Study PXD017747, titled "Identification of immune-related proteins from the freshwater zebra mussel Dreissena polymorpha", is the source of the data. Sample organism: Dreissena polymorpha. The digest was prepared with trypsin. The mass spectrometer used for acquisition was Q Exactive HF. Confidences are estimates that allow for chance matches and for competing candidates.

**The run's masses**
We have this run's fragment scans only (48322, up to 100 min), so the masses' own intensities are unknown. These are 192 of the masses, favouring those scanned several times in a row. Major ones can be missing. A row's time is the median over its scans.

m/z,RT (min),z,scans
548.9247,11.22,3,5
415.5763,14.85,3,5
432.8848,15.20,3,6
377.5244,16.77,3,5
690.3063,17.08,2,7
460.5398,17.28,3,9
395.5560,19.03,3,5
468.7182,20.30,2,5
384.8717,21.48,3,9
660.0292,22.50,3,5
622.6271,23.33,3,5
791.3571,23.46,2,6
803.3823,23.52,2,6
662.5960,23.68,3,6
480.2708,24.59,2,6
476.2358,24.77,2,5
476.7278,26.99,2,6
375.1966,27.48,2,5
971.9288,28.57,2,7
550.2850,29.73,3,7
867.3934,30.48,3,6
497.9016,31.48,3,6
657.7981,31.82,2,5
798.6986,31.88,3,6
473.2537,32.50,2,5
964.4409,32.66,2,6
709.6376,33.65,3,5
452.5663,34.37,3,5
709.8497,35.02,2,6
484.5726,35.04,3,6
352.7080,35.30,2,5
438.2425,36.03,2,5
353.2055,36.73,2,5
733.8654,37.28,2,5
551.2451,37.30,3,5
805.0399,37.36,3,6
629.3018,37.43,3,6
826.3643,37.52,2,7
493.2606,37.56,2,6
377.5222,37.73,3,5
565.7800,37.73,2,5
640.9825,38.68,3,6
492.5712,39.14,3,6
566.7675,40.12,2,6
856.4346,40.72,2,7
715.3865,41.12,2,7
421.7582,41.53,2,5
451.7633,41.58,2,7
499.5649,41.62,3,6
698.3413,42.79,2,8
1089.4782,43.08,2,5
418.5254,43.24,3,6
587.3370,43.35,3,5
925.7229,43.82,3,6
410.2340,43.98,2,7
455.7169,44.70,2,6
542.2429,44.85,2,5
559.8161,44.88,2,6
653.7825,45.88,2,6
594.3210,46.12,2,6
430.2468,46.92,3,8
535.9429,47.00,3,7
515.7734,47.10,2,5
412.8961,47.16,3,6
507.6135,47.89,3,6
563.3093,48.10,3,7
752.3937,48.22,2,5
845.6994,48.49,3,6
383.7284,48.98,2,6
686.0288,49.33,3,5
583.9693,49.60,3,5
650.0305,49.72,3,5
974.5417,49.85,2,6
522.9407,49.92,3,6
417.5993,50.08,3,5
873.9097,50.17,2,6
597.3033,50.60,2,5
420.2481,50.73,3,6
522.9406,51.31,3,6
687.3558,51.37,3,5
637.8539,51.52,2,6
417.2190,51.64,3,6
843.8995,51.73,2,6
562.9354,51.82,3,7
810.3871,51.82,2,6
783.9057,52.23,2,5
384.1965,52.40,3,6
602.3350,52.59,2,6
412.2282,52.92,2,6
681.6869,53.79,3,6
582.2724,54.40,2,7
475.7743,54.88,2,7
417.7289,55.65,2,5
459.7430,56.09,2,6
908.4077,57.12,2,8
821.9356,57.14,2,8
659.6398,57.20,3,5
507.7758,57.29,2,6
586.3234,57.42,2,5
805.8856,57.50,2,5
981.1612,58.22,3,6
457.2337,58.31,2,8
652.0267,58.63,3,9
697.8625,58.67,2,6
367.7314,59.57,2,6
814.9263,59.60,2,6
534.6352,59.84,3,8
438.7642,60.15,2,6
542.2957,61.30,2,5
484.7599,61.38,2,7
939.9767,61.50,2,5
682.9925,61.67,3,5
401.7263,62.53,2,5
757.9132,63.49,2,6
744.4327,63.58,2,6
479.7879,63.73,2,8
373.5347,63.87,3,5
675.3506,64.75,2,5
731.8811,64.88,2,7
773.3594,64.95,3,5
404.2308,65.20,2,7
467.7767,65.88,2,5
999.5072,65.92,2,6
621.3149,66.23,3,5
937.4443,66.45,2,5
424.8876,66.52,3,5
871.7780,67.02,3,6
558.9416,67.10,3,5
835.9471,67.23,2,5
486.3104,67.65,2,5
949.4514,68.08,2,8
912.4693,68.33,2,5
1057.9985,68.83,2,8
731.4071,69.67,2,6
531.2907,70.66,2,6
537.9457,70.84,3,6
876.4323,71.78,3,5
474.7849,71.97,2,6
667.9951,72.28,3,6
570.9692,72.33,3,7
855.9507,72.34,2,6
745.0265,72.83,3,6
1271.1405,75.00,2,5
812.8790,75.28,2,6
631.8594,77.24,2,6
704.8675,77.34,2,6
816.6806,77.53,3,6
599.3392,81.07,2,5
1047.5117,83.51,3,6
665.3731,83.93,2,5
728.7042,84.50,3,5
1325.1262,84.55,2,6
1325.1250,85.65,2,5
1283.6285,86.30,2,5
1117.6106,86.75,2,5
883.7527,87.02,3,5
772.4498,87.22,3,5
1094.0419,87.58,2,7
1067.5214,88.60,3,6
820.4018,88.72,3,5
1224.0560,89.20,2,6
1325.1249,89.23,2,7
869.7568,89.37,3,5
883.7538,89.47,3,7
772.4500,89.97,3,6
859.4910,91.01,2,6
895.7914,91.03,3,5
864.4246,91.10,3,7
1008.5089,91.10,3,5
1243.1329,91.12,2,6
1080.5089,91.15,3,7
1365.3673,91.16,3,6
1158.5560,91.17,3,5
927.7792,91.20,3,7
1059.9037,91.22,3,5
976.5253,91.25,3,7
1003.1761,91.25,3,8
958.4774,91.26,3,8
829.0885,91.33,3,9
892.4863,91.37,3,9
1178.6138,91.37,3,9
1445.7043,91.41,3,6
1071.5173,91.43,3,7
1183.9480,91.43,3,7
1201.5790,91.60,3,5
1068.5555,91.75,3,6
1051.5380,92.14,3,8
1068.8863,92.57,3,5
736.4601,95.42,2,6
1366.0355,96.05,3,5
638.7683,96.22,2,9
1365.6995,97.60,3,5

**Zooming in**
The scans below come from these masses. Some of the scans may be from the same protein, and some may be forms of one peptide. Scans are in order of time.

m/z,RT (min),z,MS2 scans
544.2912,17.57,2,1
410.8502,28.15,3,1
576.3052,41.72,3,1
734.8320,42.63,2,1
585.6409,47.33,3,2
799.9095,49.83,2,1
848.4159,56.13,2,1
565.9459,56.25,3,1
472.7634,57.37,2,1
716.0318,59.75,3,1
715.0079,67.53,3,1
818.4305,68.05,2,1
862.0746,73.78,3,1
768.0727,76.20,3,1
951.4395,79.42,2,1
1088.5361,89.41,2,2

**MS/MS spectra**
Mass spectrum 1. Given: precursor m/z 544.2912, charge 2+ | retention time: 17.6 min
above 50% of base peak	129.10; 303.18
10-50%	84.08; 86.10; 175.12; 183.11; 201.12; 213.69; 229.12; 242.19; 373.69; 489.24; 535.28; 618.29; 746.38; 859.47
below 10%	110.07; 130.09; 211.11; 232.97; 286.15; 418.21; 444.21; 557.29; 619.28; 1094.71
Fragment ions:
  84.08 imm K-NH3
  86.10 imm L/I
  175.12 y1
  201.12 a2
  211.11 b2-H2O
  229.12 b2
  242.19 int(LK)
  286.15 y2-NH3
  303.18 y2
  373.69 y6(2+)
  418.21 y3
  444.21 int(KEAD)
  489.24 y4
  535.28 precursor-H2O(2+)
  618.29 y5
  746.38 y6
  859.47 y7
Match: EVLKEADQR
Estimated probability: 99%
Next best: none in contention
Source protein: Alanine--tRNA ligase (DPMN_169393, A0A9D4DV47)

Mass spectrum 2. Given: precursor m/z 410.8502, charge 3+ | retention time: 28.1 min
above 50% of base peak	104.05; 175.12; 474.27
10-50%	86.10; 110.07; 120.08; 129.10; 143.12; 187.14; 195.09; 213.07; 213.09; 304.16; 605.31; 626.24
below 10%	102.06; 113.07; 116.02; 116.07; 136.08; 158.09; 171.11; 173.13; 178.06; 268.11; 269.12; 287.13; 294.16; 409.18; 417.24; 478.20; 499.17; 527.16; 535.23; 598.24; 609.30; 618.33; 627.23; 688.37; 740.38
Fragment ions:
  86.10 imm L/I
  102.06 imm E
  104.05 imm M
  110.07 imm H
  143.12 int(GL-CO)
  158.09 y1-NH3
  171.11 int(GL)
  175.12 y1
  195.09 b2
  287.13 y2-NH3
  294.16 b3
  304.16 y2
  409.18 b4
  417.24 y3
  474.27 y4
  598.24 a6
  605.31 y5
  626.24 b6
Match: GHVDC(cam)GMGLER
Estimated probability: 99%
Next best: none in contention
Source protein: Alanine--tRNA ligase (DPMN_169393, A0A9D4DV47)

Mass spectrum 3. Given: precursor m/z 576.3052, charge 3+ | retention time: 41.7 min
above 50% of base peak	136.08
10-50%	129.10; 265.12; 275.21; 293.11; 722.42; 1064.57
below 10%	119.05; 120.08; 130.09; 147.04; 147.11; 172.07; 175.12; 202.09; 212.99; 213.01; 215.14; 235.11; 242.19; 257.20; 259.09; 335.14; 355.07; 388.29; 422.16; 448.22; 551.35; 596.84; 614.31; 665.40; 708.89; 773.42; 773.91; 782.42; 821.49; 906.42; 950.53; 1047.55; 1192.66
Fragment ions:
  129.10 y1-H2O
  130.09 y1-NH3
  136.08 imm Y
  147.11 y1
  172.07 int(GN)
  242.19 int(IK)
  257.20 y2-H2O
  259.09 int(EE)
  265.12 a2
  275.21 y2
  293.11 b2
  335.14 int(GNY)
  388.29 y3
  422.16 b3
  448.22 int(GNYI)
  551.35 y4
  596.84 y10(2+)
  665.40 y5
  708.89 y12-H2O(2+)
  722.42 y6
  773.42 y13-H2O(2+)
  773.91 y13-NH3(2+)
  782.42 y13(2+)
  821.49 y7
  906.42 b7
  950.53 y8
  1047.55 y9-NH3
  1064.57 y9
  1192.66 y10
Match: YEEIKNEVGNYIKK
Estimated probability: 99%
Next best: none in contention
Source protein: Elongation factor 1-alpha (DPMN_070061, A0A9D3Z4Q3)

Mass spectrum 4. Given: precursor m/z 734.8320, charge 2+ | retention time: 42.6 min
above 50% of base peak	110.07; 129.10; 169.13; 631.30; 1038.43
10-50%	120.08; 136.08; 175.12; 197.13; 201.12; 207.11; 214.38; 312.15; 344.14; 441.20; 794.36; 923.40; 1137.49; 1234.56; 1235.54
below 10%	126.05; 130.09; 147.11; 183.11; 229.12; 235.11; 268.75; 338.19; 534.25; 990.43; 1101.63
Fragment ions:
  136.08 imm Y
  169.13 int(PV-CO)
  175.12 y1
  197.13 int(PV)
  207.11 a2
  235.11 b2
  312.15 int(PVD)
  344.14 int(VDE)
  441.20 int(PVDE)
  534.25 y4
  631.30 y5
  794.36 y6
  923.40 y7
  1038.43 y8
  1137.49 y9
  1234.56 y10
Match: AYPVDEYPAQC(cam)R
Estimated probability: 99%
Next best: none in contention
Source protein: Urocanate hydratase (DPMN_005635, A0A9D4MSN1)

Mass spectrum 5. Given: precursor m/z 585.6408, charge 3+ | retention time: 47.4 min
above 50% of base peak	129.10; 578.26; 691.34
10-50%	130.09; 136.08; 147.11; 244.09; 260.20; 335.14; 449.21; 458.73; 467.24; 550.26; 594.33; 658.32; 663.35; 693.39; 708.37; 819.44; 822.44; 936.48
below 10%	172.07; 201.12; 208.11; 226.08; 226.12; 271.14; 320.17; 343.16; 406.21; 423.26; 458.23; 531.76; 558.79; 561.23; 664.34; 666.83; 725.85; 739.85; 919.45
Fragment ions:
  129.10 y1-H2O
  130.09 y1-NH3
  136.08 imm Y
  147.11 y1
  172.07 int(GN)
  226.08 int(NE-H2O)
  244.09 int(NE)
  260.20 y2
  271.14 int(VGN)
  320.17 b2
  335.14 int(GNY)
  343.16 int(NEV)
  423.26 y3
  449.21 b3
  458.23 b7-H2O(2+)
  458.73 b7-NH3(2+)
  467.24 b7(2+)
  531.76 b8(2+)
  550.26 a4
  561.23 b4-NH3
  578.26 b4
  594.33 y5
  658.32 b11-NH3(2+)
  663.35 a5
  666.83 b11(2+)
  691.34 b5
  693.39 y6
  739.85 b12-NH3(2+)
  819.44 b6
  822.44 y7
  919.45 y8-NH3
  936.48 y8
Match: RYEEIKNEVGNYIK
Estimated probability: 99%
Next best: none in contention
Source protein: Elongation factor 1-alpha (DPMN_070061, A0A9D3Z4Q3)

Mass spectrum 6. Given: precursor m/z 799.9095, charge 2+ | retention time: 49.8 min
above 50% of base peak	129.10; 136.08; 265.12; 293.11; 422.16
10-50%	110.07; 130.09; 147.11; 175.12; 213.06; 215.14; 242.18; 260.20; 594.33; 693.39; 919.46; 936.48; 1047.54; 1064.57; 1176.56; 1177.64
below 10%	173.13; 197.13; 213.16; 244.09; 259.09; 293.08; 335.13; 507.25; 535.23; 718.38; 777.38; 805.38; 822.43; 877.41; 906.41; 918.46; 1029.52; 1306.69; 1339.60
Compared with scan 3, the neutral mass is about 128.09 Da lighter. Shared peaks include scan 3's b2, b3, b7 and y1. Moved by the same mass: scan 3's y3 to 260.20 (y2 here), y6 to 594.33 (y5 here), y7 to 693.39 (y6 here), y8 to 822.43 (y7 here), y9 to 936.48 (y8 here).
Fragment ions:
  129.10 y1-H2O
  130.09 y1-NH3
  136.08 imm Y
  147.11 y1
  242.18 y2-H2O
  244.09 int(NE)
  259.09 int(EE)
  260.20 y2
  265.12 a2
  293.11 b2
  335.13 int(GNY)
  422.16 b3
  507.25 a4
  535.23 b4
  594.33 y5
  693.39 y6
  718.38 y12(2+)
  777.38 b6
  822.43 y7
  906.41 b7
  918.46 y8-H2O
  919.46 y8-NH3
  936.48 y8
  1047.54 y9-NH3
  1064.57 y9
  1176.56 b10
  1177.64 y10
  1306.69 y11
  1339.60 b11
Match: YEEIKNEVGNYIK
Estimated probability: 99%
Next best: none in contention
Source protein: Elongation factor 1-alpha (DPMN_070061, A0A9D3Z4Q3)

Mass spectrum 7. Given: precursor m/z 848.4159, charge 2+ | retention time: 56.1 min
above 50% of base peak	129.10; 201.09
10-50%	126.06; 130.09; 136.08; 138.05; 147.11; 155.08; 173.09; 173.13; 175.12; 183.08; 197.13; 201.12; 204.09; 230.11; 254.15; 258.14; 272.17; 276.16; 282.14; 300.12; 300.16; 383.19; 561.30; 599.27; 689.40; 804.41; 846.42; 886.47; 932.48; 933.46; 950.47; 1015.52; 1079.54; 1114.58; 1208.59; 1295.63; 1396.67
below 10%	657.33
Fragment ions:
  129.10 y1-H2O
  130.09 y1-NH3
  147.11 y1
  173.09 a2
  173.13 int(VT-CO)
  183.08 b2-H2O
  201.09 b2
  201.12 int(VT)
  258.14 y2-H2O
  276.16 y2
  282.14 b3-H2O
  300.16 b3
  383.19 b4-H2O
  561.30 y4
  689.40 y5
  932.48 y8
  1079.54 y9
  1208.59 y10
  1295.63 y11
  1396.67 y12
Match: EAVTSEFGADKWVEK
Estimated probability: 99%
Next best: none in contention
Source protein: Alanine--tRNA ligase (DPMN_169393, A0A9D4DV47)

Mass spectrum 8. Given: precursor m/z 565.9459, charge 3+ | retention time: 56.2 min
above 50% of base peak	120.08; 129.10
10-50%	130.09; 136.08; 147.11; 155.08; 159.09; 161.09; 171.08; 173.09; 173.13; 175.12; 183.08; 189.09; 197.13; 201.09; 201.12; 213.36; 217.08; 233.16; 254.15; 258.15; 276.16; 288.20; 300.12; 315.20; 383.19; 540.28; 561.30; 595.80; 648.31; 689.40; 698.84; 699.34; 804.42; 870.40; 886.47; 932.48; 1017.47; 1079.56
Same neutral mass as scan 7, at another charge and at about the same time. Shared peaks include that scan's b2, y1, y2, y4, y5, y8 and y9.
Fragment ions:
  120.08 imm F
  129.10 y1-H2O
  130.09 y1-NH3
  147.11 y1
  159.09 imm W
  161.09 int(TS-CO)
  171.08 int(TS-H2O)
  173.09 a2
  173.13 int(VT-CO)
  183.08 b2-H2O
  189.09 int(TS)
  201.09 b2
  201.12 int(VT)
  217.08 int(SE)
  258.15 y2-H2O
  276.16 y2
  383.19 b4-H2O
  540.28 y9(2+)
  561.30 y4
  595.80 y10-H2O(2+)
  648.31 y11(2+)
  689.40 y5
  698.84 y12(2+)
  699.34 y12(2+) isotope
  804.42 y6
  932.48 y8
  1079.56 y9
Match: EAVTSEFGADKWVEK
Estimated probability: 99%
Next best: none in contention
Source protein: Alanine--tRNA ligase (DPMN_169393, A0A9D4DV47)

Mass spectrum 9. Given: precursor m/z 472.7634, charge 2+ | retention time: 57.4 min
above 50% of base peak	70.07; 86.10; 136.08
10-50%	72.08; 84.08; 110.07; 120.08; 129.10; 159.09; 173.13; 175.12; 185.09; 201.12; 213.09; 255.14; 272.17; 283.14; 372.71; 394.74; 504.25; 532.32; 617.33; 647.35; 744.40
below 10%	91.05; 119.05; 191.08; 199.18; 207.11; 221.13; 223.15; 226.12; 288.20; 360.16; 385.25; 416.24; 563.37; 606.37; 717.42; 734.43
Fragment ions:
  70.07 imm P
  86.10 imm L/I
  120.08 imm F
  173.13 a2
  175.12 y1
  185.09 int(SP)
  201.12 b2
  213.09 int(PD)
  255.14 y2-NH3
  272.17 y2
  360.16 int(PDF)
  372.71 y6(2+)
  385.25 y3
  532.32 y4
  647.35 y5
  744.40 y6
Match: ISPDFIPR
Estimated probability: 99%
Next best: none in contention
Source protein: non-specific serine/threonine protein kinase (DPMN_000993, A0A9D4MKL8)

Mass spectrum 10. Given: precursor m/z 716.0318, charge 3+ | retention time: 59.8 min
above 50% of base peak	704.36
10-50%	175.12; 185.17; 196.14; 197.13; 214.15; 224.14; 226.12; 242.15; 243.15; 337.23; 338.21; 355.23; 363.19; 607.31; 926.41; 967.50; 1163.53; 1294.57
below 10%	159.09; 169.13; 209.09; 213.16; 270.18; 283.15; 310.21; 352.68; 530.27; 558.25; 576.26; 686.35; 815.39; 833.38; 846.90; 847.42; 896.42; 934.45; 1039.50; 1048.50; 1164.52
Fragment ions:
  185.17 int(IV-CO)
  213.16 int(IV)
  214.15 a2
  224.14 b2-H2O
  242.15 b2
  243.15 int(NK)
  270.18 int(IVG)
  337.23 b3-H2O
  338.21 b3-NH3
  352.68 y6(2+)
  355.23 b3
  363.19 y3
  558.25 int(PPFSE)
  607.31 y5
  686.35 y6-H2O
  704.36 y6
  815.39 y7-H2O
  846.90 y15(2+)
  934.45 y8
  1048.50 y9
  1294.57 y11
Match: QLIVGVNKMDNTEPPFSEK
Estimated probability: 99%
Next best: none in contention
Source protein: Elongation factor 1-alpha (DPMN_070061, A0A9D3Z4Q3)

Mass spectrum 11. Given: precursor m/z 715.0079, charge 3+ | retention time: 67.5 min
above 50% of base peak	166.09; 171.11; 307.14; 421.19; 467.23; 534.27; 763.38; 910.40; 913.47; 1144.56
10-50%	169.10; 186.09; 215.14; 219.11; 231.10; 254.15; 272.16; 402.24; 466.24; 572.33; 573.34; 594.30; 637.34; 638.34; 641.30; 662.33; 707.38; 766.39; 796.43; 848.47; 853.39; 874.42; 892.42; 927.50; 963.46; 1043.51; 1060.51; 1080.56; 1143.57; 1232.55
Fragment ions:
  219.11 a2
  254.15 b3-CH4SO
  641.30 y5
  853.39 y7
  910.40 y8
Match: VM(ox)AGGLEGEIFLGPDAEEHR
Estimated probability: 60%
Next best: anything else 40%
Source protein: Uncharacterized protein (DPMN_165466, A0A9D4EWX0), if the peptide is right

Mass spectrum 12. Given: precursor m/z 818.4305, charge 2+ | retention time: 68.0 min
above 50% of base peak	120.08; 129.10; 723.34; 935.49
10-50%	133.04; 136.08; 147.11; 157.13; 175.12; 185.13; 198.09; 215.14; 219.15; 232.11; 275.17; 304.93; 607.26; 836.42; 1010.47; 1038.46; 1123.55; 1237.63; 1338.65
Fragment ions:
  136.08 imm Y
  157.13 a2
  175.12 y1
  185.13 b2
  215.14 int(IT)
  723.34 y6
  836.42 y7
  935.49 y8
  1123.55 y10
  1338.65 y12
Match: AIITNGMVIPNYSSR
Estimated probability: 99%
Next best: none in contention
Source protein: Urocanate hydratase (DPMN_005635, A0A9D4MSN1)

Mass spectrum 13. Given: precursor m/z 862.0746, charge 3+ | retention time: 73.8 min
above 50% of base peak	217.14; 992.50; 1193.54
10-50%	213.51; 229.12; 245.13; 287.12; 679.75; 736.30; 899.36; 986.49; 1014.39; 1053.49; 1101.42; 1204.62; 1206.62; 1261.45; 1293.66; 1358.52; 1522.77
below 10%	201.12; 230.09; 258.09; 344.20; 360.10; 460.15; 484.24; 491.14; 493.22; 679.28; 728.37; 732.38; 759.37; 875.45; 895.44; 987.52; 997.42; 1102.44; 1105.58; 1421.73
Fragment ions:
  201.12 int(VT)
  217.14 a2
  229.12 int(VE)
  245.13 b2
  344.20 b3
  360.10 int(DDE)
  491.14 int(EMDD)
  732.38 y5
  895.44 y6
  992.50 y7
  1105.58 y8
  1206.62 y9
  1293.66 y10
  1421.73 y11
  1522.77 y12
Match: MIVEMDDEVTQSTIPYWQKDR
Estimated probability: 99%
Next best: none in contention
Source protein: Alanine--tRNA ligase (DPMN_169393, A0A9D4DV47)
Looks chimeric with: IPDSALFQGGIGAPC(cam)SDYGGEC(cam)SAR (3+, m/z 862.38): y4 493.22, y6 679.28, y7 736.30, y8 899.36, b10 986.49, y9 1014.39, y10 1101.42, y11 1261.45, y12 1358.52

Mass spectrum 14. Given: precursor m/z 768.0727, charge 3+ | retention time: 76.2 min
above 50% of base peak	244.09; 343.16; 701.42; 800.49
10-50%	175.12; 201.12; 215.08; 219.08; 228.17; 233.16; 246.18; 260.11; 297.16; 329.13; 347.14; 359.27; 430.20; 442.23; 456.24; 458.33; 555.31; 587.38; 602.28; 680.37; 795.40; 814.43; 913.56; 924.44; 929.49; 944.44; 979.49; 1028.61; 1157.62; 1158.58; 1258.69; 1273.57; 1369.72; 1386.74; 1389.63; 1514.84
Fragment ions:
  219.08 int(MS)
  228.17 y2-H2O
  244.09 int(NE)
  246.18 y2
  260.11 b3
  329.13 b4-H2O
  343.16 int(VNE)
  347.14 b4
  359.27 y3
  430.20 int(SVNE)
  442.23 int(VNEV)
  456.24 int(IVNE)
  458.33 y4
  587.38 y5
  701.42 y6
  800.49 y7
  913.56 y8
  1028.61 y9
  1258.69 y11
  1369.72 y12-NH3
  1386.74 y12
  1389.63 b13
  1514.84 y13
Match: GAMSVNEVKQTEDIVNEVIVK
Estimated probability: 99%
Next best: none in contention
Source protein: Alanine--tRNA ligase (DPMN_169393, A0A9D4DV47)

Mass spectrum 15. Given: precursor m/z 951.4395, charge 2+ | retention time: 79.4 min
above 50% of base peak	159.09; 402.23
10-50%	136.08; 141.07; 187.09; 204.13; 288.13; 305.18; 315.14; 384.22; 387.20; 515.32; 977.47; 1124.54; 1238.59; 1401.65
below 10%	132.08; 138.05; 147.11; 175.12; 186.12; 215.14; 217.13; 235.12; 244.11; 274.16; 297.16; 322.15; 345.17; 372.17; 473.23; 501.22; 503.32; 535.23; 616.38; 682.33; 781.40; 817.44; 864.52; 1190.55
Fragment ions:
  136.08 imm Y
  147.11 y1
  159.09 imm W
  186.12 y2-H2O
  204.13 y2
  215.14 int(TL)
  244.11 int(GW)
  305.18 y3
  315.14 b3
  384.22 y4-H2O
  402.23 y4
  473.23 a4
  501.22 b4
  515.32 y5
  817.44 y8
  977.47 y9
  1124.54 y10
  1238.59 y11
  1401.65 y12
Match: AGWWYNFC(cam)SNTLPTGK
Estimated probability: 99%
Next best: none in contention
Source protein: Fibrinogen C-terminal domain-containing protein (DPMN_067195, A0A9D4BSM4)

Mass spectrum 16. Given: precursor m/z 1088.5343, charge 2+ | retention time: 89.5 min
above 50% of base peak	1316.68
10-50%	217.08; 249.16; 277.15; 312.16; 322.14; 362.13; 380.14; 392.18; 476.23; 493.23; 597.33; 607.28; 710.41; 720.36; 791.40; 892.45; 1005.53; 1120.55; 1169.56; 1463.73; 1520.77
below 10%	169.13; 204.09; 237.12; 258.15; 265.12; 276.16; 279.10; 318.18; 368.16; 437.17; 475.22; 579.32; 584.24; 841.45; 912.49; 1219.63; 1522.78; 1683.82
Fragment ions:
  217.08 int(DT)
  237.12 int(TY-CO)
  249.16 a2
  258.15 y2-H2O
  265.12 int(TY)
  276.16 y2
  277.15 b2
  279.10 int(YD)
  312.16 int(PVD)
  322.14 int(TYG)
  362.13 int(YDT-H2O)
  368.16 int(YGF)
  380.14 int(YDT)
  392.18 b3
  437.17 int(DTYG)
  475.22 b4-H2O
  476.23 y4
  493.23 b4
  597.33 int(PVDLTA)
  607.28 y5
  720.36 y6
  791.40 y7
  892.45 y8
  1005.53 y9
  1120.55 y10
  1219.63 y11
  1316.68 y12
  1463.73 y13
  1520.77 y14
  1683.82 y15
Match: LYDTYGFPVDLTALMAEEK
Estimated probability: 99%
Next best: none in contention
Source protein: Alanine--tRNA ligase (DPMN_169393, A0A9D4DV47)

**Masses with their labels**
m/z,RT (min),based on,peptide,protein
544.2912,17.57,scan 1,EVLKEADQR,Alanine--tRNA ligase (A0A9D4DV47)
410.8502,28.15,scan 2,GHVDC(cam)GMGLER,Alanine--tRNA ligase (A0A9D4DV47)
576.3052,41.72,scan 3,YEEIKNEVGNYIKK,Elongation factor 1-alpha (A0A9D3Z4Q3)
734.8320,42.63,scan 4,AYPVDEYPAQC(cam)R,Urocanate hydratase (A0A9D4MSN1)
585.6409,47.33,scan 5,RYEEIKNEVGNYIK,Elongation factor 1-alpha (A0A9D3Z4Q3)
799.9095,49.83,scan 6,YEEIKNEVGNYIK,Elongation factor 1-alpha (A0A9D3Z4Q3)
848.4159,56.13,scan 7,EAVTSEFGADKWVEK,Alanine--tRNA ligase (A0A9D4DV47)
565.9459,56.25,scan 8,EAVTSEFGADKWVEK,Alanine--tRNA ligase (A0A9D4DV47)
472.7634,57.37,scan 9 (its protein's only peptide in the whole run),ISPDFIPR,non-specific serine/threonine protein kinase (A0A9D4MKL8) (rests on one peptide)
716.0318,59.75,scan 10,QLIVGVNKMDNTEPPFSEK,Elongation factor 1-alpha (A0A9D3Z4Q3)
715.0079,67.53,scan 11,VM(ox)AGGLEGEIFLGPDAEEHR (uncertain),"Uncharacterized protein (A0A9D4EWX0), if the peptide is right"
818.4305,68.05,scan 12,AIITNGMVIPNYSSR,Urocanate hydratase (A0A9D4MSN1)
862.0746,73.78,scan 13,MIVEMDDEVTQSTIPYWQKDR,Alanine--tRNA ligase (A0A9D4DV47)
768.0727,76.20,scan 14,GAMSVNEVKQTEDIVNEVIVK,Alanine--tRNA ligase (A0A9D4DV47)
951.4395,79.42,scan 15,AGWWYNFC(cam)SNTLPTGK,Fibrinogen C-terminal domain-containing protein (A0A9D4BSM4)
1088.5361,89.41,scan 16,LYDTYGFPVDLTALMAEEK,Alanine--tRNA ligase (A0A9D4DV47)

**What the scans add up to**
- Scans 1, 2, 7, 8, 13, 14 and 16: 6 peptides of Alanine--tRNA ligase (DPMN_169393, A0A9D4DV47). These scans cover residues 76-86, 254-272, 454-462, 479-499, 635-655 and 749-763 of its 805 residues.
- Scans 3, 5, 6 and 10: 4 peptides of Elongation factor 1-alpha (DPMN_070061, A0A9D3Z4Q3). These scans cover residues 147-180 of its 459 residues.
- Scans 4 and 12: 2 peptides of Urocanate hydratase (DPMN_005635, A0A9D4MSN1). These scans cover residues 87-98 and 174-188 of its 677 residues.